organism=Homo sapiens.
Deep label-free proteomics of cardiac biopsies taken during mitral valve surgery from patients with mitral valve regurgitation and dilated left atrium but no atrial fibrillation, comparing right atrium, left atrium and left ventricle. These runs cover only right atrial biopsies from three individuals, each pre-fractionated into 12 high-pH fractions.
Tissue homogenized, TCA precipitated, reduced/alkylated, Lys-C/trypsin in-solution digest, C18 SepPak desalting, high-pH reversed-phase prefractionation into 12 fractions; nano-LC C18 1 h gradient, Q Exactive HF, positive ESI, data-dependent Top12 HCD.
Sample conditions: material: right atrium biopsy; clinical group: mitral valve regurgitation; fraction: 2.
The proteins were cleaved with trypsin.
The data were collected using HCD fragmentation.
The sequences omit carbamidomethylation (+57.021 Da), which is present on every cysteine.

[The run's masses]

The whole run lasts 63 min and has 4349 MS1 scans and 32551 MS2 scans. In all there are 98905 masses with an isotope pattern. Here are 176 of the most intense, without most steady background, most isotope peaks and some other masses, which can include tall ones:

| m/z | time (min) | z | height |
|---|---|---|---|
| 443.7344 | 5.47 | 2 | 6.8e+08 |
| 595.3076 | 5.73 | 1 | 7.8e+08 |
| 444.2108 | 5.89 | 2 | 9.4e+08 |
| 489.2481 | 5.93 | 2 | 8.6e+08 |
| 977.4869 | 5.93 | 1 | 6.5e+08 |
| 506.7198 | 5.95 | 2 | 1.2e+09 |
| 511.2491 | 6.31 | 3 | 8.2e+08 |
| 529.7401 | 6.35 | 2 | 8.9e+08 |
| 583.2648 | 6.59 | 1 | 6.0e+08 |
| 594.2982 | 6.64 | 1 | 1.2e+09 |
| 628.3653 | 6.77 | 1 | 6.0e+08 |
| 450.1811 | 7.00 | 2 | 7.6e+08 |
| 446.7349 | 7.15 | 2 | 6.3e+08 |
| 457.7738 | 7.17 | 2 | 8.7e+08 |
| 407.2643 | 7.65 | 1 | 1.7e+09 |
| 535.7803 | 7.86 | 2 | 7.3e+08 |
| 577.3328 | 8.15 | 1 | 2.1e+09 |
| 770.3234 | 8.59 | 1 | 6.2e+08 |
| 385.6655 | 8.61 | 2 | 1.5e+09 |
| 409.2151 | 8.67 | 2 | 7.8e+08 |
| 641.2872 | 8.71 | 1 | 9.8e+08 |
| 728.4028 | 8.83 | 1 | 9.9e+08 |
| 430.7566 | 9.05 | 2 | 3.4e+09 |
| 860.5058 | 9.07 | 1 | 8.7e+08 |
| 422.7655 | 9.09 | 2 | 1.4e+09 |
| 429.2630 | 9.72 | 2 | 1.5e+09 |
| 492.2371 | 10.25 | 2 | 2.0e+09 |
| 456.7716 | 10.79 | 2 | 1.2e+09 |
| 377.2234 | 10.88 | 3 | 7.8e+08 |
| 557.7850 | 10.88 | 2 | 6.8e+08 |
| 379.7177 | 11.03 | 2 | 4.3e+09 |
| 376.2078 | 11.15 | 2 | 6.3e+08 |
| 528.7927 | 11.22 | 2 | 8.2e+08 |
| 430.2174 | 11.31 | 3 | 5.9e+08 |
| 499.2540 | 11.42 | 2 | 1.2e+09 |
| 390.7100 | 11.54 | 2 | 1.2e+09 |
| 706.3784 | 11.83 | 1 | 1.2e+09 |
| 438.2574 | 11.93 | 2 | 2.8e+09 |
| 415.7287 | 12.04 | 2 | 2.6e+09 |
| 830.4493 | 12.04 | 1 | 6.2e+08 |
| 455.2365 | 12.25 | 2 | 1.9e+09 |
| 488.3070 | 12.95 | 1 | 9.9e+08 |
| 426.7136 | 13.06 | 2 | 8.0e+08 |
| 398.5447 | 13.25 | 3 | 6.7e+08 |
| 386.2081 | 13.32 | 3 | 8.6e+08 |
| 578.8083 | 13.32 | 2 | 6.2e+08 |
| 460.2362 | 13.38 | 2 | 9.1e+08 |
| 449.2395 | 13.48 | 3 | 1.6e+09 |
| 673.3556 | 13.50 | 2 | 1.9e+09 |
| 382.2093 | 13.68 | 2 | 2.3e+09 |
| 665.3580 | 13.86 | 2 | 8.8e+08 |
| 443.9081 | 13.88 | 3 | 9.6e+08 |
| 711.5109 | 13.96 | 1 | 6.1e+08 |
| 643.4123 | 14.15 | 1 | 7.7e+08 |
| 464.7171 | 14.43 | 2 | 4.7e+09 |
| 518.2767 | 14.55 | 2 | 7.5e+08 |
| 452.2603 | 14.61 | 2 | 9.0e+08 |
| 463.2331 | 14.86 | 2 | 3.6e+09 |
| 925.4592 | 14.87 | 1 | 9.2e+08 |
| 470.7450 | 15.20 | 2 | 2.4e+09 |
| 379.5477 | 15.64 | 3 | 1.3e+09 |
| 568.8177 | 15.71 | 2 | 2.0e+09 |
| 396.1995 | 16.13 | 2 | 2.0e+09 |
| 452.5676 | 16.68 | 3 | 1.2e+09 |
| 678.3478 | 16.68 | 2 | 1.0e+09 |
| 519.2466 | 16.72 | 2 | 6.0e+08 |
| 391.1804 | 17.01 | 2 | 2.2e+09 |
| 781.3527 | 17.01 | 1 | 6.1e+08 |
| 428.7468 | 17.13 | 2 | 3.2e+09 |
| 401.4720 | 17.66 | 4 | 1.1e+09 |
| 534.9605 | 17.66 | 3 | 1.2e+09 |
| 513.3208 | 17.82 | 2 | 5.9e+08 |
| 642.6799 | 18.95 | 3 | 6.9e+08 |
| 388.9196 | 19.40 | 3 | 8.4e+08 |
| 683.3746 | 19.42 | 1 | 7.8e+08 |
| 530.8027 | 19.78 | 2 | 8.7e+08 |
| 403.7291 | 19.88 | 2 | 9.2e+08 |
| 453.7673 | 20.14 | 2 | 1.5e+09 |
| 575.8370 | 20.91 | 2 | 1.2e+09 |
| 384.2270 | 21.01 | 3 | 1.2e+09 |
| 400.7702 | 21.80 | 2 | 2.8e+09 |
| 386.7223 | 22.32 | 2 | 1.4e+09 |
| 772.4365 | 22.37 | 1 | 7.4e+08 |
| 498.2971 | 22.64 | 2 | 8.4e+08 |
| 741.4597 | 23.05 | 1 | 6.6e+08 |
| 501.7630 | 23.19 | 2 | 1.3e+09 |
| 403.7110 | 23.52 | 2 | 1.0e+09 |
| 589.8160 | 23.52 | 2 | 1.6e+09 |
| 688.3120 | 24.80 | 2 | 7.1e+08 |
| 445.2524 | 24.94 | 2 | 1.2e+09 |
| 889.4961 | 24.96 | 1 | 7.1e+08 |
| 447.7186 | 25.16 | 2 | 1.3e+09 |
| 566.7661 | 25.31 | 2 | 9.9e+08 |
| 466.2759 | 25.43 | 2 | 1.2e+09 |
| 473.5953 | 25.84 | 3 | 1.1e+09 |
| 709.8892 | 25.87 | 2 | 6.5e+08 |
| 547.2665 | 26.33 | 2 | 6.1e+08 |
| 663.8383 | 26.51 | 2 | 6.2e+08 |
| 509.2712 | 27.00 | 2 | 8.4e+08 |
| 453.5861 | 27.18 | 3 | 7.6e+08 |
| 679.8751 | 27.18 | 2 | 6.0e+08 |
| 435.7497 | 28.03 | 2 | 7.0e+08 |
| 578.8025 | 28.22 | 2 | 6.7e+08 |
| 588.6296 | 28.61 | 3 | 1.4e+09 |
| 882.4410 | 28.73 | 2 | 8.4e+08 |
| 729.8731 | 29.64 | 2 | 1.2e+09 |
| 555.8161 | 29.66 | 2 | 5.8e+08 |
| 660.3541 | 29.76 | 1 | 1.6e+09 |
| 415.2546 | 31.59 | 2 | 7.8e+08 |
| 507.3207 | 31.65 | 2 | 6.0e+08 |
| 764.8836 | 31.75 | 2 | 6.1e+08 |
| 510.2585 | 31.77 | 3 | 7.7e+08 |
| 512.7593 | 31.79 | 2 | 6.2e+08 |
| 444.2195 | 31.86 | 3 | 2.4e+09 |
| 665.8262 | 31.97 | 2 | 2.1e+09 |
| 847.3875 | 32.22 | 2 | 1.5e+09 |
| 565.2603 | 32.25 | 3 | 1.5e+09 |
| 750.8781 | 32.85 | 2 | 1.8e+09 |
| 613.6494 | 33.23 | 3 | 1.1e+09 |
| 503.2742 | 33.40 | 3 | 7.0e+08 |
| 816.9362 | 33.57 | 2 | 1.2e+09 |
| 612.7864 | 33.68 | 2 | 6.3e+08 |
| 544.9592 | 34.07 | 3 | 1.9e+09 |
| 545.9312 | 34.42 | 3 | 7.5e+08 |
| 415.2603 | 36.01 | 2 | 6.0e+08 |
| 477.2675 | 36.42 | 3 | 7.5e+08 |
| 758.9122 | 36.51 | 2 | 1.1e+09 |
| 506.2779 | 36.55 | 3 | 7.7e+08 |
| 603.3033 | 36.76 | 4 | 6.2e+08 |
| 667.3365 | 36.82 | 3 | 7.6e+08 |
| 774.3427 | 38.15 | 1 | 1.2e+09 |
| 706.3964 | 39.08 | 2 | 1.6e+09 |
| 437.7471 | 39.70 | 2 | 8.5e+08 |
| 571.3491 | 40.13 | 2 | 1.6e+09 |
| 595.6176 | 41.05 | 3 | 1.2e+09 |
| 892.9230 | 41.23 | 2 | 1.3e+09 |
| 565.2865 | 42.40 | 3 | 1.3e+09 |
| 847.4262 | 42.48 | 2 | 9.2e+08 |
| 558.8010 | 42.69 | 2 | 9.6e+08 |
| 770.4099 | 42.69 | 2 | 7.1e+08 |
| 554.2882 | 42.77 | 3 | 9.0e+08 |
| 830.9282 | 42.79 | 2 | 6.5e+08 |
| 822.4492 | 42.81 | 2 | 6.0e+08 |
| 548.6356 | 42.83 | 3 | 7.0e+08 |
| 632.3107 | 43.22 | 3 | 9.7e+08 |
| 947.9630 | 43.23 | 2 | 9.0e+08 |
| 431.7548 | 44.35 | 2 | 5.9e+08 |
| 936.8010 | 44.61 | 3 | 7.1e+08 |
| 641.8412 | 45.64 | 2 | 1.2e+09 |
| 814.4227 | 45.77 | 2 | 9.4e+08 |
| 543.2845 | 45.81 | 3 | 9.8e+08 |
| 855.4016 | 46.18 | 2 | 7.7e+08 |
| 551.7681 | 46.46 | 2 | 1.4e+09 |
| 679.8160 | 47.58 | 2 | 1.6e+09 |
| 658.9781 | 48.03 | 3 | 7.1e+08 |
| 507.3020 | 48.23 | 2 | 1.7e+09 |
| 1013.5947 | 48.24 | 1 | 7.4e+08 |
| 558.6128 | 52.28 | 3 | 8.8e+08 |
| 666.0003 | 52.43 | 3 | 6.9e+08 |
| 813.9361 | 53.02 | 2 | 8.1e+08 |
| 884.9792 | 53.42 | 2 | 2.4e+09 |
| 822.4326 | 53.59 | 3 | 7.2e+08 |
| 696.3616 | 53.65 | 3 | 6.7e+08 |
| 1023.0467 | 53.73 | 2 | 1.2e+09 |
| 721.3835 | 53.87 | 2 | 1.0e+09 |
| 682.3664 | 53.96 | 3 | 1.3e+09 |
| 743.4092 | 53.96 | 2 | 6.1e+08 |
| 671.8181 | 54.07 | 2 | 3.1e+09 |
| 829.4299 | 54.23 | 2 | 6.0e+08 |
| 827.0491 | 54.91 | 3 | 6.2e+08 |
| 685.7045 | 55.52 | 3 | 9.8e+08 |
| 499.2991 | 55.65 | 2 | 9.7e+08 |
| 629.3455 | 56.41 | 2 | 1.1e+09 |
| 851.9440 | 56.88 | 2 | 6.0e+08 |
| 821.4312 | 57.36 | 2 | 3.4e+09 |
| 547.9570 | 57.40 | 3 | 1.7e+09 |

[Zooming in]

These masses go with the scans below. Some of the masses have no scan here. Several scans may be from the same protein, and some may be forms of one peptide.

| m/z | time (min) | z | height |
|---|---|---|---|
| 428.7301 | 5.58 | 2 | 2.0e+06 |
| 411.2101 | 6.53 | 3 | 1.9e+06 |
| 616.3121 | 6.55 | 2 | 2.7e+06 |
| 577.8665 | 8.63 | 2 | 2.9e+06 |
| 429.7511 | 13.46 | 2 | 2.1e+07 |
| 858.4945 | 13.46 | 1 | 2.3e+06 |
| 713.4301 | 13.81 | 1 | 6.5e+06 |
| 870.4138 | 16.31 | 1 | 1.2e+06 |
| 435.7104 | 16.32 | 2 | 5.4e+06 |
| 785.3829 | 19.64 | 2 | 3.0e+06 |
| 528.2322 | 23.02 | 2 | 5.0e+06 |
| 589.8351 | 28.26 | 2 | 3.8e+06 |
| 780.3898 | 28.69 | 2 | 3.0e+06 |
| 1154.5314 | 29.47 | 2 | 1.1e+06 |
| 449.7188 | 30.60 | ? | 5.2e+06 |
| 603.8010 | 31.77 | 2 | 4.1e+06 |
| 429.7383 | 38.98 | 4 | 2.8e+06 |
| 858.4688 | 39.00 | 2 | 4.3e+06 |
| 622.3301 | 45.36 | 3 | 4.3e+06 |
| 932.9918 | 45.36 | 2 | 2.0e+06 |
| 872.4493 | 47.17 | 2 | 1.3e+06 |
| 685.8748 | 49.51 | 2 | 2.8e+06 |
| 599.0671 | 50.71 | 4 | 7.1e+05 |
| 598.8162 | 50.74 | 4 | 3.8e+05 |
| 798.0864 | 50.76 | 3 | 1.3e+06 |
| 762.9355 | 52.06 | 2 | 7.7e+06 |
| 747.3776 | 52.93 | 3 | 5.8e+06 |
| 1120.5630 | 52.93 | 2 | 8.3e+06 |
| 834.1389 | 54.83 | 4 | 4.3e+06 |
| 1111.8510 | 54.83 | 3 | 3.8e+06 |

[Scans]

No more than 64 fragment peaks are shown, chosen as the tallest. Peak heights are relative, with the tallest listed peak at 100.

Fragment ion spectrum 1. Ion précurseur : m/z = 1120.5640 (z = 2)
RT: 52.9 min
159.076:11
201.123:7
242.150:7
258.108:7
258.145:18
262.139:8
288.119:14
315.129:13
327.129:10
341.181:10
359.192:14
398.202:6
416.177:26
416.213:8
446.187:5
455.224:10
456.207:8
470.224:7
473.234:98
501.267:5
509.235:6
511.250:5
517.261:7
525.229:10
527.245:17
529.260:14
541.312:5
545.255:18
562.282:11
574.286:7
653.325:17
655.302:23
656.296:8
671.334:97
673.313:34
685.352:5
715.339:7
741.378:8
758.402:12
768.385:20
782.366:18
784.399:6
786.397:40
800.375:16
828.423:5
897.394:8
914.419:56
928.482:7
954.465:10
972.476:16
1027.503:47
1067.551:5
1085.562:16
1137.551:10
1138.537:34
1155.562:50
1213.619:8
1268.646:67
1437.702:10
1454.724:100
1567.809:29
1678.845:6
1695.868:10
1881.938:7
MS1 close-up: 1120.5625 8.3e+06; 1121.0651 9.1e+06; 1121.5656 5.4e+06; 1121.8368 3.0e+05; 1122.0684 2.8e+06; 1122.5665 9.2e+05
Peak labels:
m/z 262.139: y2
m/z 473.234: y4
m/z 574.286: y5
m/z 671.334: y6
m/z 800.375: y7
m/z 914.419: y8
m/z 1027.503: y9
m/z 1155.562: y10
m/z 1268.646: y11
m/z 1454.724: y12
m/z 1567.809: y13
m/z 1695.868: y14
m/z 1881.938: y16
m/z 159.076: b2
m/z 258.145: b3
m/z 359.192: b4
m/z 416.213: b5
m/z 545.255: b6
m/z 673.313: b7
m/z 786.397: b8
m/z 972.476: b9
m/z 1085.562: b10
m/z 1213.619: b11
m/z 455.224: y4-H2O
m/z 456.207: y4-NH3
m/z 653.325: y6-H2O
m/z 782.366: y7-H2O
m/z 897.394: y8-NH3
m/z 1137.551: y10-H2O
m/z 1138.537: y10-NH3
m/z 1437.702: y12-NH3
m/z 1678.845: y14-NH3
m/z 341.181: b4-H2O
m/z 398.202: b5-H2O
m/z 527.245: b6-H2O
m/z 655.302: b7-H2O
m/z 768.385: b8-H2O
m/z 954.465: b9-H2O
m/z 1067.551: b10-H2O
m/z 517.261: a6
m/z 758.402: a8
m/z 201.123: int VT
m/z 242.150: int QI
m/z 258.108: int EQ
m/z 288.119: int TGE
m/z 315.129: int GEQ
m/z 327.129: int PND
m/z 416.177: int TGEQ
m/z 525.229: int PTPND
m/z 541.312: int QIWL
Assignment: TGVTGEQIWLQINEPTPNDK
Est. probability: 99%

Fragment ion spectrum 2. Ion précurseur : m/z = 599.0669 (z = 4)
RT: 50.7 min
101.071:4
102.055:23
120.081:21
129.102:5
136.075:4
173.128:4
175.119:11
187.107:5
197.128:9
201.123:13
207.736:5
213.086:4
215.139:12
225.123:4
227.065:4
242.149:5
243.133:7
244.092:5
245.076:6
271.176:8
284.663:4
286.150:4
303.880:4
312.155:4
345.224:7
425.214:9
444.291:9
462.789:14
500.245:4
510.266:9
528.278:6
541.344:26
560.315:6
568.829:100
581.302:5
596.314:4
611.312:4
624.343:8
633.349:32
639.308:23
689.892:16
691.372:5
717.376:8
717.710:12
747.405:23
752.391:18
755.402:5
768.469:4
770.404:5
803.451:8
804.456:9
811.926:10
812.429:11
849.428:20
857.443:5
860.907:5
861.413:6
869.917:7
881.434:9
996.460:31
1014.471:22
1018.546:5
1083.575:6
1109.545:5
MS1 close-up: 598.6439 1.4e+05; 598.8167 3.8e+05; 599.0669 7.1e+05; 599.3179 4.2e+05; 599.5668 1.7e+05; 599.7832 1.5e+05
Peak labels:
m/z 175.119: y1
m/z 345.224: y3
m/z 444.291: y4
m/z 541.344: y5
m/z 271.176: y5(2+)
m/z 768.469: y7
m/z 462.789: y8(2+)
m/z 568.829: y10(2+)
m/z 633.349: y11(2+)
m/z 689.892: y12(2+)
m/z 747.405: y13(2+)
m/z 811.926: y14(2+)
m/z 717.376: y18(3+)
m/z 243.133: b2
m/z 528.278: b4
m/z 770.404: b6
m/z 1014.471: b8
m/z 869.917: b14(2+)
m/z 560.315: y10-NH3(2+)
m/z 624.343: y11-H2O(2+)
m/z 225.123: b2-H2O
m/z 510.266: b4-H2O
m/z 639.308: b5-H2O
m/z 752.391: b6-H2O
m/z 881.434: b7-H2O
m/z 996.460: b8-H2O
m/z 1109.545: b9-H2O
m/z 860.907: b14-H2O(2+)
m/z 102.055: a1
m/z 215.139: a2
m/z 197.128: int PV
m/z 213.086: int PD
m/z 227.065: int ED-H2O
m/z 245.076: int ED
m/z 286.150: int ER
m/z 596.314: int PDRNL
m/z 717.710: y18(3+)+i
m/z 812.429: y14(2+)+i
m/z 861.413: b14-H2O(2+)+i
Assignment: ELERELEDIEPDRNLPVGLR selected as M+1
Est. probability: 99%

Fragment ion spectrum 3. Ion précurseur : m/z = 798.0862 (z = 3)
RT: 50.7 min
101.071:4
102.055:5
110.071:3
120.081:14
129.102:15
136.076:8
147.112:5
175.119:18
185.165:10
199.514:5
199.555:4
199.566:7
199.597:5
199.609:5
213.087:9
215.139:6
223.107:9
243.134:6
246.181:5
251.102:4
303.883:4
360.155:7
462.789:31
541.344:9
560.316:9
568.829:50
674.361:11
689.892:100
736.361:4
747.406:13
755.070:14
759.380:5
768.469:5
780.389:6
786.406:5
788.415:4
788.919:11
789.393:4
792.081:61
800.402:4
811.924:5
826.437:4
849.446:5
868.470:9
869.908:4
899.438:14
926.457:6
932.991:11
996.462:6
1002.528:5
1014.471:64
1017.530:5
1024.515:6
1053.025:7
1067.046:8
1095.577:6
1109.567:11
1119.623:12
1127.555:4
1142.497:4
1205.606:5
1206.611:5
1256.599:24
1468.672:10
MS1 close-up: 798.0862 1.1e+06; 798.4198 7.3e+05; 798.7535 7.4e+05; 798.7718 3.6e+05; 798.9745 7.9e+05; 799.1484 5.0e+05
Peak labels:
m/z 175.119: y1
m/z 541.344: y5
m/z 768.469: y7
m/z 462.789: y8(2+)
m/z 568.829: y10(2+)
m/z 689.892: y12(2+)
m/z 747.406: y13(2+)
m/z 811.924: y14(2+)
m/z 868.470: y15(2+)
m/z 932.991: y16(2+)
m/z 674.361: y17(3+)
m/z 755.070: y19(3+)
m/z 243.134: b2
m/z 899.438: b7
m/z 1014.471: b8
m/z 1127.555: b9
m/z 1256.599: b10
m/z 1468.672: b12
m/z 869.908: b14(2+)
m/z 926.457: b15(2+)
m/z 1024.515: b17(2+)
m/z 1053.025: b18(2+)
m/z 1109.567: b19(2+)
m/z 1119.623: y10-NH3
m/z 560.316: y10-NH3(2+)
m/z 1002.528: y17-NH3(2+)
m/z 1067.046: y18-NH3(2+)
m/z 996.462: b8-H2O
m/z 102.055: a1
m/z 215.139: a2
m/z 792.081: p-H2O(3+)
m/z 213.087: int PD
Assignment: ELERELEDIEPDRNLPVGLR
Est. probability: 99%

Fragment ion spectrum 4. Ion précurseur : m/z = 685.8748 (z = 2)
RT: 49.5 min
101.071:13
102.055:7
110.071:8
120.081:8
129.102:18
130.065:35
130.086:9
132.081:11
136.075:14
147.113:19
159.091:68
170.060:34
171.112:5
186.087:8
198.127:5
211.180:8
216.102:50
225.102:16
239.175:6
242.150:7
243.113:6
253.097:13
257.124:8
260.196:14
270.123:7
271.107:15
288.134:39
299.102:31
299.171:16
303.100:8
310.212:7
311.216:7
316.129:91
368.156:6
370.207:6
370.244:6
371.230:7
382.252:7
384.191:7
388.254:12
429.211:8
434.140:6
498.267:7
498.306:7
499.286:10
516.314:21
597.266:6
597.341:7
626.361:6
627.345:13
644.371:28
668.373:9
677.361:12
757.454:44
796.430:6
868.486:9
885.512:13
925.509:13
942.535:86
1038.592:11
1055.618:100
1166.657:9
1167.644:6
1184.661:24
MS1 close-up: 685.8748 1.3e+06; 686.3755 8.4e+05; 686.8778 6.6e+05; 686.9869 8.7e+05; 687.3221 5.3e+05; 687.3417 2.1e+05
Peak labels:
m/z 147.113: y1
m/z 260.196: y2
m/z 388.254: y3
m/z 516.314: y4
m/z 644.371: y5
m/z 757.454: y6
m/z 885.512: y7
m/z 942.535: y8
m/z 1055.618: y9
m/z 1184.661: y10
m/z 316.129: b2
m/z 429.211: b3
m/z 129.102: y1-H2O
m/z 130.086: y1-NH3
m/z 370.244: y3-H2O
m/z 371.230: y3-NH3
m/z 498.306: y4-H2O
m/z 499.286: y4-NH3
m/z 627.345: y5-NH3
m/z 868.486: y7-NH3
m/z 925.509: y8-NH3
m/z 1038.592: y9-NH3
m/z 1166.657: y10-H2O
m/z 1167.644: y10-NH3
m/z 597.266: b5-NH3
m/z 288.134: a2
m/z 677.361: p-NH3(2+)
m/z 171.112: int LG
m/z 186.087: int GQ
m/z 242.150: int QL
m/z 257.124: int QQ
m/z 299.171: int LGQ
m/z 370.207: int QLQ
m/z 498.267: int QLQQ
m/z 101.071: immonium Q
m/z 102.055: immonium E
m/z 159.091: immonium W
Assignment: WELGQLQQQLK
Est. probability: 99%

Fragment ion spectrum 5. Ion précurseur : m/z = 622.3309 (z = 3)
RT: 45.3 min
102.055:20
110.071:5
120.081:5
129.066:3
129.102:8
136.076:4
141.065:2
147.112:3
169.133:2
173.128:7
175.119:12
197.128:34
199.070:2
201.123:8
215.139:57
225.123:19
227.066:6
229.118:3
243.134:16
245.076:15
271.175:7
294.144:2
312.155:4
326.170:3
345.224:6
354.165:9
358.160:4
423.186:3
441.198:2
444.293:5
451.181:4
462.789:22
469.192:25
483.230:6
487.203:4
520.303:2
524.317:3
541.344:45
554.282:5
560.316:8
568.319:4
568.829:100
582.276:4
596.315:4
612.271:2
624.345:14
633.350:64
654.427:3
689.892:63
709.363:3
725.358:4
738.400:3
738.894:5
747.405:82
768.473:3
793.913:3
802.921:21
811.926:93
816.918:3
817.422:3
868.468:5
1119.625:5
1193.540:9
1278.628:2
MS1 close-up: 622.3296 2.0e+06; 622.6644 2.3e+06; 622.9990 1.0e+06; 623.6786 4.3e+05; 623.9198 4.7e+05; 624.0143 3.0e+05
Compared with scan 3, this peptide measures about 527.27 Da lighter. Shared peaks include scan 3's y5, y7, y8(2+), y10(2+), y12(2+), y13(2+), y14(2+) and y15(2+). Moved by the same mass: scan 3's b8 to 487.203 (b4 here).
Peak labels:
m/z 175.119: y1
m/z 345.224: y3
m/z 444.293: y4
m/z 541.344: y5
m/z 271.175: y5(2+)
m/z 654.427: y6
m/z 768.473: y7
m/z 462.789: y8(2+)
m/z 520.303: y9(2+)
m/z 568.829: y10(2+)
m/z 633.350: y11(2+)
m/z 689.892: y12(2+)
m/z 747.405: y13(2+)
m/z 811.926: y14(2+)
m/z 868.468: y15(2+)
m/z 243.134: b2
m/z 487.203: b4
m/z 524.317: y5-NH3
m/z 1119.625: y10-NH3
m/z 560.316: y10-NH3(2+)
m/z 624.345: y11-H2O(2+)
m/z 738.400: y13-H2O(2+)
m/z 738.894: y13-NH3(2+)
m/z 802.921: y14-H2O(2+)
m/z 225.123: b2-H2O
m/z 354.165: b3-H2O
m/z 469.192: b4-H2O
m/z 582.276: b5-H2O
m/z 1193.540: b10-H2O
m/z 102.055: a1
m/z 215.139: a2
m/z 169.133: int PV-CO
m/z 197.128: int PV
m/z 201.123: int DI-CO
m/z 227.066: int ED-H2O
m/z 229.118: int DI
m/z 245.076: int ED
m/z 358.160: int LED
m/z 483.230: int PDRN
m/z 596.315: int PDRNL
Assignment: ELEDIEPDRNLPVGLR
Est. probability: 99%

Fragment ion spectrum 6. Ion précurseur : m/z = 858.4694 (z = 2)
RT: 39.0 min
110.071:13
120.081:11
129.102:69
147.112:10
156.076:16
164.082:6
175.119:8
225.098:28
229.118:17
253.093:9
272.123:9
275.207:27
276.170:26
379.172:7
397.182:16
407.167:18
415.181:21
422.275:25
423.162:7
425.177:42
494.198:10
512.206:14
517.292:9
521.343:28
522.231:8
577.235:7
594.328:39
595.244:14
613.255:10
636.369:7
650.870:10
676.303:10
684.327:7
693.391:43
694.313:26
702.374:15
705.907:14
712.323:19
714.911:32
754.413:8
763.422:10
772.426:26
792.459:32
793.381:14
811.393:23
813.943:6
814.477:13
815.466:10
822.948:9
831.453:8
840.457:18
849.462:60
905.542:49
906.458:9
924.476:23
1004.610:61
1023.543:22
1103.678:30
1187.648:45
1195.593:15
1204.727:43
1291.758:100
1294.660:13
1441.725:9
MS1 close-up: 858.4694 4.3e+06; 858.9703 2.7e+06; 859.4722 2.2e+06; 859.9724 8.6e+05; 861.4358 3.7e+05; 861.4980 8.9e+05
Peak labels:
m/z 147.112: y1
m/z 275.207: y2
m/z 422.275: y3
m/z 521.343: y4
m/z 636.369: y5
m/z 693.391: y6
m/z 792.459: y7
m/z 905.542: y8
m/z 1004.610: y9
m/z 1103.678: y10
m/z 1204.727: y11
m/z 1291.758: y12
m/z 714.911: y13(2+)
m/z 772.426: y14(2+)
m/z 822.948: y15(2+)
m/z 425.177: b4
m/z 512.206: b5
m/z 613.255: b6
m/z 712.323: b7
m/z 811.393: b8
m/z 924.476: b9
m/z 1023.543: b10
m/z 1195.593: b12
m/z 1294.660: b13
m/z 1441.725: b14
m/z 129.102: y1-H2O
m/z 705.907: y13-H2O(2+)
m/z 763.422: y14-H2O(2+)
m/z 813.943: y15-H2O(2+)
m/z 407.167: b4-H2O
m/z 494.198: b5-H2O
m/z 595.244: b6-H2O
m/z 694.313: b7-H2O
m/z 793.381: b8-H2O
m/z 906.458: b9-H2O
m/z 397.182: a4
m/z 684.327: a7
m/z 849.462: p-H2O(2+)
m/z 225.098: int HS
m/z 253.093: int N[Deamidated]H
m/z 272.123: int VGD
m/z 276.170: int FK
m/z 110.071: immonium H
m/z 120.081: immonium F
Assignment: ATN[Deamidated]HSTVVLVGDVFKK
Est. probability: 99%

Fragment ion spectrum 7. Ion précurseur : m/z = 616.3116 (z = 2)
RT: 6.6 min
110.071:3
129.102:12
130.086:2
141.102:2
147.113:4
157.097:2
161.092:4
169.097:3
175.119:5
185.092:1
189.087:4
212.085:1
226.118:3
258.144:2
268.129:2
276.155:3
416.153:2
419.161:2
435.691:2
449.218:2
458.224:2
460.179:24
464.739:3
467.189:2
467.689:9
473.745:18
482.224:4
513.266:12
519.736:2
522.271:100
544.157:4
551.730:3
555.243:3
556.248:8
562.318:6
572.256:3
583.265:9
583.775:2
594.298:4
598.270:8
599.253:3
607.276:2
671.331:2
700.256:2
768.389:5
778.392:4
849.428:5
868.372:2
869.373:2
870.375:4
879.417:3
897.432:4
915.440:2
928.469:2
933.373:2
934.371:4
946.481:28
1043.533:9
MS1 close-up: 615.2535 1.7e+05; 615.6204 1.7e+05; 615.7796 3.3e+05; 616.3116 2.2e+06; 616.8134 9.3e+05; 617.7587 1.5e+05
Peak labels:
m/z 147.113: y1
m/z 276.155: y2
m/z 562.318: y5
m/z 778.392: y7
m/z 849.428: y8
m/z 946.481: y9
m/z 473.745: y9(2+)
m/z 1043.533: y10
m/z 522.271: y10(2+)
m/z 189.087: b2
m/z 129.102: y1-H2O
m/z 130.086: y1-NH3
m/z 928.469: y9-H2O
m/z 464.739: y9-H2O(2+)
m/z 513.266: y10-H2O(2+)
m/z 268.129: b3-H2O
m/z 161.092: a2
m/z 258.144: a3
m/z 141.102: int PA-CO
m/z 157.097: int SP-CO
m/z 169.097: int PA
m/z 185.092: int SP
m/z 482.224: int PPATD
Assignment: TSPPATDTGKEK
Est. probability: 99%

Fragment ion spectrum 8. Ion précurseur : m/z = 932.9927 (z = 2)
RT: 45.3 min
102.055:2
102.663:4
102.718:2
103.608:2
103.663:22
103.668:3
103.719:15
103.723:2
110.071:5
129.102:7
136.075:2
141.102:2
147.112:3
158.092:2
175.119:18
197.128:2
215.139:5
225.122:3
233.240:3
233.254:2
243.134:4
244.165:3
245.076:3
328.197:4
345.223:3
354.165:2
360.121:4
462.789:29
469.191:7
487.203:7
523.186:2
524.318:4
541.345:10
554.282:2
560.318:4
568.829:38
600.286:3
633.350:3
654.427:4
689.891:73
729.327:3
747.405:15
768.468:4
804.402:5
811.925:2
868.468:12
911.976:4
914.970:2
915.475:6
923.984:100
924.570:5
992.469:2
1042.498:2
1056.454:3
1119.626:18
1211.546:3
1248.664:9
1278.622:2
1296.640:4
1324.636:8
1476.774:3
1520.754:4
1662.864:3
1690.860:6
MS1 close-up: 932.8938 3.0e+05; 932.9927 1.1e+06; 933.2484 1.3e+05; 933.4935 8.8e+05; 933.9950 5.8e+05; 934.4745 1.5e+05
Same neutral mass as scan 5, at another charge and at about the same time. The peaks in common include that scan's y7, y8(2+), y10(2+), y11(2+), y12(2+), y13(2+), y14(2+) and y15(2+).
Peak labels:
m/z 175.119: y1
m/z 345.223: y3
m/z 541.345: y5
m/z 654.427: y6
m/z 768.468: y7
m/z 924.570: y8
m/z 462.789: y8(2+)
m/z 568.829: y10(2+)
m/z 633.350: y11(2+)
m/z 689.891: y12(2+)
m/z 747.405: y13(2+)
m/z 811.925: y14(2+)
m/z 868.468: y15(2+)
m/z 243.134: b2
m/z 487.203: b4
m/z 600.286: b5
m/z 729.327: b6
m/z 1211.546: b10
m/z 1324.636: b11
m/z 1520.754: b13
m/z 1690.860: b15
m/z 158.092: y1-NH3
m/z 328.197: y3-NH3
m/z 524.318: y5-NH3
m/z 1119.626: y10-NH3
m/z 560.318: y10-NH3(2+)
m/z 1248.664: y11-NH3
m/z 1476.774: y13-NH3
m/z 225.122: b2-H2O
m/z 354.165: b3-H2O
m/z 469.191: b4-H2O
m/z 102.055: a1
m/z 215.139: a2
m/z 1296.640: a11
m/z 1662.864: a15
m/z 923.984: p-H2O(2+)
m/z 197.128: int PV
m/z 245.076: int ED
Assignment: ELEDIEPDRNLPVGLR
Est. probability: 99%

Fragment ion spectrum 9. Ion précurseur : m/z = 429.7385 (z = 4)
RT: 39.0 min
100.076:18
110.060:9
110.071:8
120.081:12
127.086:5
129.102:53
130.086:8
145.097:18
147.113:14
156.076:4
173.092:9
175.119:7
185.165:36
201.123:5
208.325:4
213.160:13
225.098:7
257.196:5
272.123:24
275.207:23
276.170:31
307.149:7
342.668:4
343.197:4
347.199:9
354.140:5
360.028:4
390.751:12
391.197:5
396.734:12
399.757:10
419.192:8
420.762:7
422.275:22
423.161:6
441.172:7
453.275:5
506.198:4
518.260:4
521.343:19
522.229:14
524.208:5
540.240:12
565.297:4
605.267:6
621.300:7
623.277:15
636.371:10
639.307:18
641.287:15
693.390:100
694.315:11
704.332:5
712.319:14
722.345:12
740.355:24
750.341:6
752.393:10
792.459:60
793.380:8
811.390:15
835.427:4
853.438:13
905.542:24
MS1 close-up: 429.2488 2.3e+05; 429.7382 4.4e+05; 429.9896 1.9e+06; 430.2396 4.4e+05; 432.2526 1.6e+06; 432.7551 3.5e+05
Same neutral mass as scan 6, in a different charge state and at about the same time. Shared peaks include that scan's y1, y2, y3, y4, y5, y6, y7 and y8.
Peak labels:
m/z 147.113: y1
m/z 275.207: y2
m/z 422.275: y3
m/z 521.343: y4
m/z 636.371: y5
m/z 693.390: y6
m/z 347.199: y6(2+)
m/z 792.459: y7
m/z 396.734: y7(2+)
m/z 905.542: y8
m/z 453.275: y8(2+)
m/z 173.092: b2
m/z 712.319: b7
m/z 811.390: b8
m/z 129.102: y1-H2O
m/z 130.086: y1-NH3
m/z 257.196: y2-H2O
m/z 694.315: b7-H2O
m/z 793.380: b8-H2O
m/z 145.097: a2
m/z 185.165: int VL-CO
m/z 201.123: int TV
m/z 213.160: int VL
m/z 225.098: int HS
m/z 272.123: int VGD
m/z 276.170: int FK
m/z 354.140: int TN[Deamidated]H
m/z 419.192: int GDVF
m/z 441.172: int TN[Deamidated]HS
m/z 110.071: immonium H
m/z 120.081: immonium F
Assignment: ATN[Deamidated]HSTVVLVGDVFKK
Est. probability: 90%

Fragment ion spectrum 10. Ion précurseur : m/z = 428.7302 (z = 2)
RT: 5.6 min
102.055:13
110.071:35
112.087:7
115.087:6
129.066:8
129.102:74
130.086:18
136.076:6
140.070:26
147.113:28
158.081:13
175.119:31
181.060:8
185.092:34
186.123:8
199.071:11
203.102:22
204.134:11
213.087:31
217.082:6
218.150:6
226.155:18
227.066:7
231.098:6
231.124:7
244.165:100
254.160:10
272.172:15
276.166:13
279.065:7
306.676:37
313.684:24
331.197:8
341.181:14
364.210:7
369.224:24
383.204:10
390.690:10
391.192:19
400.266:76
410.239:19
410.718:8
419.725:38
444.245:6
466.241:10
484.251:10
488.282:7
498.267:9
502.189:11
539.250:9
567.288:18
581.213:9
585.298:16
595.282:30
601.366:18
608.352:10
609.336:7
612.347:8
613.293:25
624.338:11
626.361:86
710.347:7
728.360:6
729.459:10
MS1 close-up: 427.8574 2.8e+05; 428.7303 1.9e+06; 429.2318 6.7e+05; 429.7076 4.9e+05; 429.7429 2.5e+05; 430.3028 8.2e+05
Peak labels:
m/z 147.113: y1
m/z 244.165: y2
m/z 626.361: y5
m/z 313.684: y5(2+)
m/z 364.210: y6(2+)
m/z 231.098: b2
m/z 484.251: b4
m/z 613.293: b5
m/z 710.347: b6
m/z 129.102: y1-H2O
m/z 130.086: y1-NH3
m/z 226.155: y2-H2O
m/z 608.352: y5-H2O
m/z 609.336: y5-NH3
m/z 213.087: b2-H2O
m/z 466.241: b4-H2O
m/z 595.282: b5-H2O
m/z 102.055: a1
m/z 203.102: a2
m/z 585.298: a5
m/z 419.725: p-H2O(2+)
m/z 383.204: int PRE
m/z 112.087: immonium R-NH3
Assignment: ETPREPK
Est. probability: 95%

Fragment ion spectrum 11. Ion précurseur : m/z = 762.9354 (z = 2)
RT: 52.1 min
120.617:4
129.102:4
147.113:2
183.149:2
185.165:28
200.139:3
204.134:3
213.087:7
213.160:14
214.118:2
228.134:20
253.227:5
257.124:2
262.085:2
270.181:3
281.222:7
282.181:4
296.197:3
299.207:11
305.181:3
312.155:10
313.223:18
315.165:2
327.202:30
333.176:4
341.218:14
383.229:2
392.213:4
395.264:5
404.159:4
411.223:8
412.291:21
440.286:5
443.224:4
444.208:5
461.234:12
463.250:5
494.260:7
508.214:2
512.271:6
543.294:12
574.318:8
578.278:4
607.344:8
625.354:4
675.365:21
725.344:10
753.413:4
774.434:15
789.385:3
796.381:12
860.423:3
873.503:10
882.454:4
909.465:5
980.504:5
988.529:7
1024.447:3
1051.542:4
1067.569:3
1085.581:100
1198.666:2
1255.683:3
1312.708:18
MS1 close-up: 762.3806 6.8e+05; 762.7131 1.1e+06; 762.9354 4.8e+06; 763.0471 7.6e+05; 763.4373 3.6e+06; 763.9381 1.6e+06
Peak labels:
m/z 147.113: y1
m/z 204.134: y2
m/z 333.176: y3
m/z 461.234: y4
m/z 574.318: y5
m/z 675.365: y6
m/z 774.434: y7
m/z 873.503: y8
m/z 988.529: y9
m/z 1085.581: y10
m/z 543.294: y10(2+)
m/z 1198.666: y11
m/z 1255.683: y12
m/z 1312.708: y13
m/z 213.160: b2
m/z 270.181: b3
m/z 327.202: b4
m/z 440.286: b5
m/z 129.102: y1-H2O
m/z 315.165: y3-H2O
m/z 443.224: y4-H2O
m/z 444.208: y4-NH3
m/z 1067.569: y10-H2O
m/z 185.165: a2
m/z 299.207: a4
m/z 412.291: a5
m/z 213.087: int PD
m/z 228.134: int LGG
m/z 312.155: int PDV
m/z 341.218: int LGGL
m/z 411.223: int PDVV
m/z 512.271: int PDVVT
m/z 625.354: int PDVVTI
Assignment: VLGGLPDVVTIQEGK
Est. probability: 99%

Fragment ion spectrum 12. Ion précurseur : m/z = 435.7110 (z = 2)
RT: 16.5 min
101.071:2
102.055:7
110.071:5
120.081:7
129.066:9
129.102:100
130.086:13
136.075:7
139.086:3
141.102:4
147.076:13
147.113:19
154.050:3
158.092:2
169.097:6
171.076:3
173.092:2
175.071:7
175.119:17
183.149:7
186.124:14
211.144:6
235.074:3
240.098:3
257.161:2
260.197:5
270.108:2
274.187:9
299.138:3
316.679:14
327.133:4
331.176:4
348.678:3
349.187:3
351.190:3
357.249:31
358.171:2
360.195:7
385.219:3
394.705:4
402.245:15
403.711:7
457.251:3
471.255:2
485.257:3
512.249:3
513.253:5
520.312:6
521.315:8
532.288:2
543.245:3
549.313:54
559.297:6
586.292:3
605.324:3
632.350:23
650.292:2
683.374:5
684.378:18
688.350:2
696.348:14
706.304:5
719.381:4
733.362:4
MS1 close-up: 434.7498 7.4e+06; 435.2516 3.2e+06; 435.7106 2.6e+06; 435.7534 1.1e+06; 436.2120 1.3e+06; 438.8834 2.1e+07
Peak labels:
m/z 175.119: y1
m/z 274.187: y2
m/z 402.245: y3
m/z 549.313: y4
m/z 696.348: y5
m/z 348.678: y5(2+)
m/z 175.071: b2
m/z 158.092: y1-NH3
m/z 257.161: y2-NH3
m/z 385.219: y3-NH3
m/z 532.288: y4-NH3
m/z 632.350: y5-CH4SO
m/z 316.679: y5-CH4SO(2+)
m/z 719.381: y6-CH4SO
m/z 147.076: a2
m/z 403.711: p-CH4SO(2+)
m/z 101.071: immonium Q
m/z 120.081: immonium F
Assignment: SSM[Oxidation]FQVR
Est. probability: 99%
Further peaks fit a co-eluting peptide: GKYYPLK (2+), giving y1 147.113, b2 186.124, y2 260.197, b3 349.187, y3 357.249, b4 512.249, y4 520.312, y5 683.374

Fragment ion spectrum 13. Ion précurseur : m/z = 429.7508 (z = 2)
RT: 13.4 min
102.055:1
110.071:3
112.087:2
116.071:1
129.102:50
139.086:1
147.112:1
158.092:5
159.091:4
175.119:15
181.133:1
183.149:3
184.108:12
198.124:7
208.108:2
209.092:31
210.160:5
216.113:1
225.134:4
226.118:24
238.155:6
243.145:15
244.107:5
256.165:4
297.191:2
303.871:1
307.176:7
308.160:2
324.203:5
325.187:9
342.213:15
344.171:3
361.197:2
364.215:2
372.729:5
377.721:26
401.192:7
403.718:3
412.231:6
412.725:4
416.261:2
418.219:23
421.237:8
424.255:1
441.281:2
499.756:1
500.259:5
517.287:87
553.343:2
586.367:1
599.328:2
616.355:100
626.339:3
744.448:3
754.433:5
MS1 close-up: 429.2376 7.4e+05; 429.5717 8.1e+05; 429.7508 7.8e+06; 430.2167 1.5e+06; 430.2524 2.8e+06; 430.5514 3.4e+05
Peak labels:
m/z 175.119: y1
m/z 361.197: y2
m/z 418.219: y3
m/z 517.287: y4
m/z 616.355: y5
m/z 744.448: y6
m/z 372.729: y6(2+)
m/z 243.145: b2
m/z 342.213: b3
m/z 441.281: b4
m/z 158.092: y1-NH3
m/z 344.171: y2-NH3
m/z 401.192: y3-NH3
m/z 500.259: y4-NH3
m/z 599.328: y5-NH3
m/z 364.215: y6-NH3(2+)
m/z 225.134: b2-H2O
m/z 226.118: b2-NH3
m/z 324.203: b3-H2O
m/z 325.187: b3-NH3
m/z 424.255: b4-NH3
m/z 421.237: p-NH3(2+)
m/z 216.113: int GW-CO
m/z 244.107: int GW
m/z 256.165: int VVG
m/z 112.087: immonium R-NH3
m/z 159.091: immonium W
Assignment: NKVVGWR
Est. probability: 99%

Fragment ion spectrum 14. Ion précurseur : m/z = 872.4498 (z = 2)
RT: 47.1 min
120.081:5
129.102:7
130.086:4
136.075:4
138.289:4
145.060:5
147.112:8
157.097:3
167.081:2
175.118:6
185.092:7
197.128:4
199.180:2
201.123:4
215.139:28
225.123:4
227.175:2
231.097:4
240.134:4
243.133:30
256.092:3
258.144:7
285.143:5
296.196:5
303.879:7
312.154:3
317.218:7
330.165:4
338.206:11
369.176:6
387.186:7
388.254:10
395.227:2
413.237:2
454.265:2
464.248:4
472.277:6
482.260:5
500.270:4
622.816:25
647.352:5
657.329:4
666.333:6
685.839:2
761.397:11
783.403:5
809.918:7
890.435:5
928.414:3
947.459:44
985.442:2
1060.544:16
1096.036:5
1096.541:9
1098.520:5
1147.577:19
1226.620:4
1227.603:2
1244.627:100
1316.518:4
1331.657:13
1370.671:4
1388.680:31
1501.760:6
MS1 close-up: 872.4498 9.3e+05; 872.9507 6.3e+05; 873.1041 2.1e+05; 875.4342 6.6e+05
Peak labels:
m/z 147.112: y1
m/z 317.218: y3
m/z 388.254: y4
m/z 647.352: y6
m/z 761.397: y7
m/z 890.435: y8
m/z 947.459: y9
m/z 1060.544: y10
m/z 1147.577: y11
m/z 1244.627: y12
m/z 622.816: y12(2+)
m/z 1331.657: y13
m/z 666.333: y13(2+)
m/z 1388.680: y14
m/z 1501.760: y15
m/z 243.133: b2
m/z 413.237: b4
m/z 500.270: b5
m/z 129.102: y1-H2O
m/z 130.086: y1-NH3
m/z 1226.620: y12-H2O
m/z 1227.603: y12-NH3
m/z 657.329: y13-H2O(2+)
m/z 1370.671: y14-H2O
m/z 685.839: y14-H2O(2+)
m/z 225.123: b2-H2O
m/z 338.206: b3-H2O
m/z 395.227: b4-H2O
m/z 482.260: b5-H2O
m/z 215.139: a2
m/z 472.277: a5
m/z 145.060: int GS
m/z 157.097: int SP-CO
m/z 167.081: int SP-H2O
m/z 185.092: int SP
m/z 199.180: int LL-CO
m/z 201.123: int SL
m/z 227.175: int LL
m/z 240.134: int LGS-H2O
m/z 258.144: int LGS
m/z 387.186: int SLGE
Assignment: ELLGSPSLGENCVAGLK
Est. probability: 99%

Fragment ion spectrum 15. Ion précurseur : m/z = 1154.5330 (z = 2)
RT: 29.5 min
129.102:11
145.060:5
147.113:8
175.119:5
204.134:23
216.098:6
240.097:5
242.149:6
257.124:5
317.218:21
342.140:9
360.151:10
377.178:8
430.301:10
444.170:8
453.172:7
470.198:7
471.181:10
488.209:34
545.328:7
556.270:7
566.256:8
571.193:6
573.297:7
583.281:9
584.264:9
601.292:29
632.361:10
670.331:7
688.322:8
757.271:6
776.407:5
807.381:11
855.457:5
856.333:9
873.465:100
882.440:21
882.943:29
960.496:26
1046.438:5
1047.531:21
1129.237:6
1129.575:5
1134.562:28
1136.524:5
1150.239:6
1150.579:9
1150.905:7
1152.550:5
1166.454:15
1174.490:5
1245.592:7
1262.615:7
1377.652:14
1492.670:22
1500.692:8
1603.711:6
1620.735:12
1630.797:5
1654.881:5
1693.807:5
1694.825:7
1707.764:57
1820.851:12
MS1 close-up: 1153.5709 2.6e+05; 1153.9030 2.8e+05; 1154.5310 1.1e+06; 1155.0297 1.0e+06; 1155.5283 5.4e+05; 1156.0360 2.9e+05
Peak labels:
m/z 147.113: y1
m/z 204.134: y2
m/z 317.218: y3
m/z 430.301: y4
m/z 545.328: y5
m/z 632.361: y6
m/z 776.407: y8
m/z 873.465: y9
m/z 960.496: y10
m/z 1047.531: y11
m/z 1134.562: y12
m/z 1262.615: y13
m/z 1377.652: y14
m/z 1492.670: y15
m/z 1620.735: y16
m/z 1707.764: y17
m/z 1820.851: y18
m/z 145.060: b2
m/z 360.151: b4
m/z 488.209: b5
m/z 601.292: b6
m/z 688.322: b7
m/z 1046.438: b10
m/z 1174.490: b11
m/z 129.102: y1-H2O
m/z 855.457: y9-H2O
m/z 1245.592: y13-NH3
m/z 1603.711: y16-NH3
m/z 342.140: b4-H2O
m/z 470.198: b5-H2O
m/z 471.181: b5-NH3
m/z 583.281: b6-H2O
m/z 584.264: b6-NH3
m/z 573.297: a6
m/z 216.098: int SQ
m/z 242.149: int QI
m/z 257.124: int QQ
m/z 444.170: int PGSSD
Assignment: SGSQQISQDDQSSSPGSSDILGK
Est. probability: 99%

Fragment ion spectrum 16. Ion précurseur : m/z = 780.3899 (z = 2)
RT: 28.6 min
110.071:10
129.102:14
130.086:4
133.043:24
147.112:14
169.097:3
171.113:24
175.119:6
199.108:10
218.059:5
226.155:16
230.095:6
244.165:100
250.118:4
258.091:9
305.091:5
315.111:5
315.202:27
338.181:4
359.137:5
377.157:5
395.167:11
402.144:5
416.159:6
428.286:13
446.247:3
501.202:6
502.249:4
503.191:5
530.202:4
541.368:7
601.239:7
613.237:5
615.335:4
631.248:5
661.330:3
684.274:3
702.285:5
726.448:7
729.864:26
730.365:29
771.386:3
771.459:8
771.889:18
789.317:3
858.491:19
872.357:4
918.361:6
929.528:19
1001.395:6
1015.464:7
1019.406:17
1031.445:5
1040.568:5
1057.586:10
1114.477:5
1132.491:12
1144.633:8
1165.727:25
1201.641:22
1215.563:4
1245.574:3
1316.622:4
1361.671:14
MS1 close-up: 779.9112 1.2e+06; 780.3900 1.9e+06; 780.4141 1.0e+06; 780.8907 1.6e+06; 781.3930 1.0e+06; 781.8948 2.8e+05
Peak labels:
m/z 147.112: y1
m/z 244.165: y2
m/z 315.202: y3
m/z 428.286: y4
m/z 541.368: y5
m/z 771.459: y7
m/z 858.491: y8
m/z 929.528: y9
m/z 1057.586: y10
m/z 1201.641: y12
m/z 1361.671: y13
m/z 729.864: y14(2+)
m/z 199.108: b2
m/z 359.137: b3
m/z 416.159: b4
m/z 503.191: b5
m/z 631.248: b6
m/z 702.285: b7
m/z 789.317: b8
m/z 1019.406: b10
m/z 1132.491: b11
m/z 1245.574: b12
m/z 1316.622: b13
m/z 129.102: y1-H2O
m/z 130.086: y1-NH3
m/z 226.155: y2-H2O
m/z 1040.568: y10-NH3
m/z 613.237: b6-H2O
m/z 684.274: b7-H2O
m/z 872.357: b9-H2O
m/z 1001.395: b10-H2O
m/z 1114.477: b11-H2O
m/z 171.113: a2
m/z 771.386: p-H2O(2+)
m/z 169.097: int AP
m/z 218.059: int CG
m/z 230.095: int PC-CO
m/z 258.091: int PC
m/z 305.091: int CGS
m/z 315.111: int PCG
m/z 402.144: int PCGS
m/z 530.202: int PCGSQ
m/z 601.239: int PCGSQA
m/z 133.043: immonium C(cam)
m/z 730.365: y14(2+)+i
Assignment: TPCGSQASTEILAPK
Est. probability: 99%

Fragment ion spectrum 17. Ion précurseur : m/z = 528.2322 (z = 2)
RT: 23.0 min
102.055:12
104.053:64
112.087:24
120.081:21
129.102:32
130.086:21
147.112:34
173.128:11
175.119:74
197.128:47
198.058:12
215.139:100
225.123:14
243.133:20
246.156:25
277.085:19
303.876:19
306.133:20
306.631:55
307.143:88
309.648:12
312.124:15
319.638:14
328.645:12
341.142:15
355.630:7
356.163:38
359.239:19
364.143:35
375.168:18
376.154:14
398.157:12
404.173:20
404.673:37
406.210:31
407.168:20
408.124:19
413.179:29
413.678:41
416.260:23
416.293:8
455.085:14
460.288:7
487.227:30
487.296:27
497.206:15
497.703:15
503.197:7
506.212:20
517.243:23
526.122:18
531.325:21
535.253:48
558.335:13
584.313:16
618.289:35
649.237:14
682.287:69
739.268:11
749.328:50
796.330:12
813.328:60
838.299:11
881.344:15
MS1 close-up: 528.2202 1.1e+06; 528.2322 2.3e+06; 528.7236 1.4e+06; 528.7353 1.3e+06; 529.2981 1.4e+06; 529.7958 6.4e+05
Peak labels:
m/z 147.112: y1
m/z 307.143: y2
m/z 406.210: y3
m/z 535.253: y4
m/z 682.287: y5
m/z 813.328: y6
m/z 407.168: y6(2+)
m/z 243.133: b2
m/z 129.102: y1-H2O
m/z 130.086: y1-NH3
m/z 517.243: y4-H2O
m/z 618.289: y5-CH4SO
m/z 749.328: y6-CH4SO
m/z 375.168: y6-CH4SO(2+)
m/z 225.123: b2-H2O
m/z 356.163: b3-H2O
m/z 503.197: b4-H2O
m/z 102.055: a1
m/z 215.139: a2
m/z 277.085: int M[Oxidation]E
m/z 376.154: int M[Oxidation]EV
m/z 408.124: int MM[Oxidation]E
m/z 104.053: immonium M
Assignment: ELMM[Oxidation]EVCK
Est. probability: 99%

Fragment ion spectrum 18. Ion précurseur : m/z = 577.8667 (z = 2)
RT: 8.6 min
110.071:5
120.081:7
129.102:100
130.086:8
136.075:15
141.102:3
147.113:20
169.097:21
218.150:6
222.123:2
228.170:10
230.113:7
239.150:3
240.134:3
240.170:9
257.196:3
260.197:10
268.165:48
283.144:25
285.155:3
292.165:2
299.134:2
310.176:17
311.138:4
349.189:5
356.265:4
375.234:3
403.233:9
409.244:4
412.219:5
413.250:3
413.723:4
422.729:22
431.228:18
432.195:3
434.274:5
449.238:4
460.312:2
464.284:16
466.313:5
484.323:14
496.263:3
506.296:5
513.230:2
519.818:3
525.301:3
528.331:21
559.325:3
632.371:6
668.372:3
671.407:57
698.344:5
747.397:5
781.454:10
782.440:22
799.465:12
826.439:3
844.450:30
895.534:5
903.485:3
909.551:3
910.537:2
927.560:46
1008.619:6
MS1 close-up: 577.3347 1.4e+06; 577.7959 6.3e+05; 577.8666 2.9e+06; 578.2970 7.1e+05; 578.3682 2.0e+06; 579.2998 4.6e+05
Peak labels:
m/z 147.113: y1
m/z 260.197: y2
m/z 460.312: y4
m/z 671.407: y6
m/z 799.465: y7
m/z 927.560: y8
m/z 464.284: y8(2+)
m/z 528.331: y9(2+)
m/z 228.170: b2
m/z 356.265: b3
m/z 484.323: b4
m/z 895.534: b8
m/z 1008.619: b9
m/z 129.102: y1-H2O
m/z 130.086: y1-NH3
m/z 781.454: y7-H2O
m/z 909.551: y8-H2O
m/z 910.537: y8-NH3
m/z 519.818: y9-NH3(2+)
m/z 466.313: b4-H2O
m/z 299.134: int PNS
m/z 412.219: int PNSI
m/z 525.301: int PNSIL
Assignment: VKKQPNSILK
Est. probability: 99%

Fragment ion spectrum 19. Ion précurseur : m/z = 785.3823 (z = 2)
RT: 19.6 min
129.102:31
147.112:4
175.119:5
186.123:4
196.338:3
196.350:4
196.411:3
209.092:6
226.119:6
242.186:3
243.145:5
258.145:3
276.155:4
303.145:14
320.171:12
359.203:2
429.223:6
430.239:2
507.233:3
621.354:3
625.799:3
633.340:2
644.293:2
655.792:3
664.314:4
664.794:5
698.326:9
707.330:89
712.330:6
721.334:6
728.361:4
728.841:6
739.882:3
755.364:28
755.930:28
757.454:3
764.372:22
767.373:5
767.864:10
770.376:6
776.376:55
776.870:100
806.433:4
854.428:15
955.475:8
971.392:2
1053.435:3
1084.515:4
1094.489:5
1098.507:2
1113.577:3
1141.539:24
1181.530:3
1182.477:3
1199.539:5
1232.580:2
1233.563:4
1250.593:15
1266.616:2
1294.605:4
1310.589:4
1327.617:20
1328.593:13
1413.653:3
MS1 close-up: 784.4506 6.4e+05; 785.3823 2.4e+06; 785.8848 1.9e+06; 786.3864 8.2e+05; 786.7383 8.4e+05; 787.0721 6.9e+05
Peak labels:
m/z 175.119: y1
m/z 507.233: y4
m/z 644.293: y5
m/z 854.428: y7
m/z 955.475: y8
m/z 1084.515: y9
m/z 1141.539: y10
m/z 1327.617: y11
m/z 664.314: y11(2+)
m/z 728.361: y12(2+)
m/z 243.145: b2
m/z 429.223: b3
m/z 698.326: b12(2+)
m/z 1310.589: y11-NH3
m/z 226.119: b2-NH3
m/z 776.376: p-H2O(2+)
m/z 776.870: p-NH3(2+)
Assignment: NKWGETPLHTACR
Est. probability: 99%

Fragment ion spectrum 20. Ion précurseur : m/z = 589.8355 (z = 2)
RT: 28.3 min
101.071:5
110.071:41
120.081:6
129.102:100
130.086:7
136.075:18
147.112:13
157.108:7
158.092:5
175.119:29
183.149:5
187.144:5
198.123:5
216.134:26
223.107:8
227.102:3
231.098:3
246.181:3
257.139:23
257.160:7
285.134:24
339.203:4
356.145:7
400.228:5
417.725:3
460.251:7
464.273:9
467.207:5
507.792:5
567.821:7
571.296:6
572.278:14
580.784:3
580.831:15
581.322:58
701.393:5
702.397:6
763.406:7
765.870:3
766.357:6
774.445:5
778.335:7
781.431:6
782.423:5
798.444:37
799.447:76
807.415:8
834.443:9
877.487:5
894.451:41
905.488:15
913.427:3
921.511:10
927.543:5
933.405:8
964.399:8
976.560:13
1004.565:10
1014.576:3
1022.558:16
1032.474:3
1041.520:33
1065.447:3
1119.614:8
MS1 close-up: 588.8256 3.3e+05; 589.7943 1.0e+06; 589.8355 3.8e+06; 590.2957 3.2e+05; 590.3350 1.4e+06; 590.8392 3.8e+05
Peak labels:
m/z 175.119: y1
m/z 774.445: y8
m/z 921.511: y9
m/z 1022.558: y10
m/z 763.406: b7
m/z 834.443: b8
m/z 417.725: b8(2+)
m/z 905.488: b9
m/z 157.108: y1-H2O
m/z 158.092: y1-NH3
m/z 257.160: y2-NH3
m/z 877.487: a9
m/z 580.831: p-H2O(2+)
m/z 581.322: p-NH3(2+)
m/z 120.081: immonium F
Assignment: RTFASSLAAVR
Est. probability: 99%

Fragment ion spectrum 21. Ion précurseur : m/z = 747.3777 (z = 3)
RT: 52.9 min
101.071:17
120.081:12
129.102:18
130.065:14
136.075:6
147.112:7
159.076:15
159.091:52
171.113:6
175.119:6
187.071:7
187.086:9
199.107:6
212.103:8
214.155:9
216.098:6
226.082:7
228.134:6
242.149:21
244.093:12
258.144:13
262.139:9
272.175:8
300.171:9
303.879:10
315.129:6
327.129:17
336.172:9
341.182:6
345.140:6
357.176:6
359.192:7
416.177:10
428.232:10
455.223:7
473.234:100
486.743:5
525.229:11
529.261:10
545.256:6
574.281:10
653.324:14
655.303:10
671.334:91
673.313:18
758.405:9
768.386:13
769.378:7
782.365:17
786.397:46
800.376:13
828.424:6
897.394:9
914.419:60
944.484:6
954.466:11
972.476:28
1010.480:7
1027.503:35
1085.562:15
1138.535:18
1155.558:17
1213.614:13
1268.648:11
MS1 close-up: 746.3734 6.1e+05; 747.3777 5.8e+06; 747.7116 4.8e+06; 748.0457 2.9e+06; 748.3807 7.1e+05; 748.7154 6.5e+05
Same neutral mass as scan 1, in a different charge state and at about the same time. Recurring here: scan 1's y4, y5, y6, y7, y8, y9, y10 and y11.
Peak labels:
m/z 147.112: y1
m/z 262.139: y2
m/z 473.234: y4
m/z 574.281: y5
m/z 671.334: y6
m/z 336.172: y6(2+)
m/z 800.376: y7
m/z 914.419: y8
m/z 1027.503: y9
m/z 1155.558: y10
m/z 1268.648: y11
m/z 159.076: b2
m/z 258.144: b3
m/z 359.192: b4
m/z 545.256: b6
m/z 673.313: b7
m/z 786.397: b8
m/z 972.476: b9
m/z 1085.562: b10
m/z 1213.614: b11
m/z 129.102: y1-H2O
m/z 455.223: y4-H2O
m/z 653.324: y6-H2O
m/z 782.365: y7-H2O
m/z 897.394: y8-NH3
m/z 1010.480: y9-NH3
m/z 1138.535: y10-NH3
m/z 341.182: b4-H2O
m/z 655.303: b7-H2O
m/z 768.386: b8-H2O
m/z 769.378: b8-NH3
m/z 954.466: b9-H2O
m/z 758.405: a8
m/z 944.484: a9
m/z 171.113: int PT-CO
m/z 187.071: int GE
m/z 199.107: int PT
m/z 212.103: int PN
m/z 214.155: int QI-CO
m/z 216.098: int NE-CO
m/z 226.082: int NE-H2O
m/z 228.134: int IN
m/z 242.149: int QI
m/z 244.093: int NE
m/z 272.175: int IW-CO
m/z 300.171: int IW
m/z 315.129: int GEQ
m/z 327.129: int PND
m/z 357.176: int INE
m/z 416.177: int TGEQ
m/z 525.229: int PTPND
m/z 101.071: immonium Q
m/z 159.091: immonium W
Assignment: TGVTGEQIWLQINEPTPNDK
Est. probability: 99%

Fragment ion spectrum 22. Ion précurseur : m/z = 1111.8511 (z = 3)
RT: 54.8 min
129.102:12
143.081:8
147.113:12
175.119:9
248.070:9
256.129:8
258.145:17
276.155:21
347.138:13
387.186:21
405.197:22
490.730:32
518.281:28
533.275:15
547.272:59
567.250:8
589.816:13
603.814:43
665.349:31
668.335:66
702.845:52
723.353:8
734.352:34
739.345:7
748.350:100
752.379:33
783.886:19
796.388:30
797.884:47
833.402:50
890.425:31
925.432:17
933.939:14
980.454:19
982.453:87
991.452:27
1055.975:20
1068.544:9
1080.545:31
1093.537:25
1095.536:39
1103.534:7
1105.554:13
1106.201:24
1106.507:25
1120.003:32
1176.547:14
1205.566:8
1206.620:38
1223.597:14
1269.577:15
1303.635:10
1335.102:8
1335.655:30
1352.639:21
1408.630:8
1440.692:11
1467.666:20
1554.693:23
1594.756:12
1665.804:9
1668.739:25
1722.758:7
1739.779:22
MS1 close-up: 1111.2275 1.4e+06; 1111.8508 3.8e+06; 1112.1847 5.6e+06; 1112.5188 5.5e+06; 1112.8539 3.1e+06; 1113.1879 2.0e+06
Peak labels:
m/z 147.113: y1
m/z 276.155: y2
m/z 405.197: y3
m/z 518.281: y4
m/z 665.349: y5
m/z 796.388: y6
m/z 925.432: y7
m/z 982.453: y8
m/z 1095.536: y9
m/z 1223.597: y10
m/z 1352.639: y11
m/z 1467.666: y12
m/z 1554.693: y13
m/z 1668.739: y14
m/z 1739.779: y15
m/z 143.081: b2
m/z 567.250: b6
m/z 723.353: b7
m/z 980.454: b9
m/z 490.730: b9(2+)
m/z 1093.537: b10
m/z 547.272: b10(2+)
m/z 1206.620: b11
m/z 603.814: b11(2+)
m/z 1335.655: b12
m/z 668.335: b12(2+)
m/z 748.350: b13(2+)
m/z 1594.756: b14
m/z 797.884: b14(2+)
m/z 1665.804: b15
m/z 833.402: b15(2+)
m/z 890.425: b16(2+)
m/z 933.939: b17(2+)
m/z 991.452: b18(2+)
m/z 1055.975: b19(2+)
m/z 1120.003: b20(2+)
m/z 1176.547: b21(2+)
m/z 1269.577: b23(2+)
m/z 1335.102: b24(2+)
m/z 1408.630: b25(2+)
m/z 129.102: y1-H2O
m/z 258.145: y2-H2O
m/z 387.186: y3-H2O
m/z 1722.758: y15-NH3
m/z 739.345: b13-H2O(2+)
Assignment: AAATDHRQELIECVANSDEQLGEMFLEEK
Est. probability: 99%

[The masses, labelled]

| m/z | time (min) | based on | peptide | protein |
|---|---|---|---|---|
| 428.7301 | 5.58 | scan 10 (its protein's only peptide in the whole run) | ETPREPK | ALG9 (rests on one peptide) |
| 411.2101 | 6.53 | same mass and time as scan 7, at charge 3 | TSPPATDTGKEK | MYO18B |
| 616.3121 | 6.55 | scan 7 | TSPPATDTGKEK | MYO18B |
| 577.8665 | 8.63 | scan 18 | VKKQPNSILK | LMOD2 |
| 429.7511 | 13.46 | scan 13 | NKVVGWR | SBDS |
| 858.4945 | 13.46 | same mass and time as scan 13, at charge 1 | NKVVGWR | SBDS |
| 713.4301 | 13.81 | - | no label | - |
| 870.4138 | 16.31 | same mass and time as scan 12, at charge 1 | SSM[Oxidation]FQVR | CD36 |
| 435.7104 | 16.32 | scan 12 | SSM[Oxidation]FQVR | CD36 |
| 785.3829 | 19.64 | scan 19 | NKWGETPLHTACR | ANKFY1 |
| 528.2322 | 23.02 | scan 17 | ELMM[Oxidation]EVCK | MYOM1 |
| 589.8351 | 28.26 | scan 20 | RTFASSLAAVR | MYO18B |
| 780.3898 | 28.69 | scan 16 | TPCGSQASTEILAPK | MYO18B |
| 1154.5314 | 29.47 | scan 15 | SGSQQISQDDQSSSPGSSDILGK | MYO18B |
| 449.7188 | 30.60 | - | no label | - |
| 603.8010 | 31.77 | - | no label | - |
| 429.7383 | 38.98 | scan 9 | ATN[Deamidated]HSTVVLVGDVFKK | MYOM1 |
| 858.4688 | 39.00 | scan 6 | ATN[Deamidated]HSTVVLVGDVFKK | MYOM1 |
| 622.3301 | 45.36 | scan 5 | ELEDIEPDRNLPVGLR | LMOD2 |
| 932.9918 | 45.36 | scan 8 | ELEDIEPDRNLPVGLR | LMOD2 |
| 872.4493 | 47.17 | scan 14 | ELLGSPSLGENCVAGLK | MYO18B |
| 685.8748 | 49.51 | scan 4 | WELGQLQQQLK | MYO18B |
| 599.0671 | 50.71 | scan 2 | ELERELEDIEPDRNLPVGLR selected as M+1 | LMOD2 |
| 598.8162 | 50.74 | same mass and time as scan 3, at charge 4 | ELERELEDIEPDRNLPVGLR | LMOD2 |
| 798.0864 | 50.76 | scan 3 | ELERELEDIEPDRNLPVGLR | LMOD2 |
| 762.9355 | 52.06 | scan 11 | VLGGLPDVVTIQEGK | MYOM1 |
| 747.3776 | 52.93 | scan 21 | TGVTGEQIWLQINEPTPNDK | MYOM1 |
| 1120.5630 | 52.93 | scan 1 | TGVTGEQIWLQINEPTPNDK | MYOM1 |
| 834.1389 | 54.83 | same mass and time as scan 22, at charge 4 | AAATDHRQELIECVANSDEQLGEMFLEEK | GFM1 |
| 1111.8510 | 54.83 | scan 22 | AAATDHRQELIECVANSDEQLGEMFLEEK | GFM1 |

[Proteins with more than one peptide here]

- Scans 1, 6, 9, 11, 17 and 21: 4 peptides of Myomesin-1 (MYOM1, P52179). These scans cover residues 1325-1340, 1450-1457, 1507-1526 and 1574-1588 of its 1685 residues.
- Scans 2, 3, 5, 8 and 18: 3 peptides of Leiomodin-2 (LMOD2, Q6P5Q4). These scans cover residues 32-51 and 485-494 of its 547 residues.
- Scans 4, 7, 14, 15, 16 and 20: 6 peptides of Unconventional myosin-XVIIIb (MYO18B, Q8IUG5). These scans cover residues 85-107, 180-191, 198-212, 1162-1172, 1639-1649 and 1671-1687 of its 2567 residues.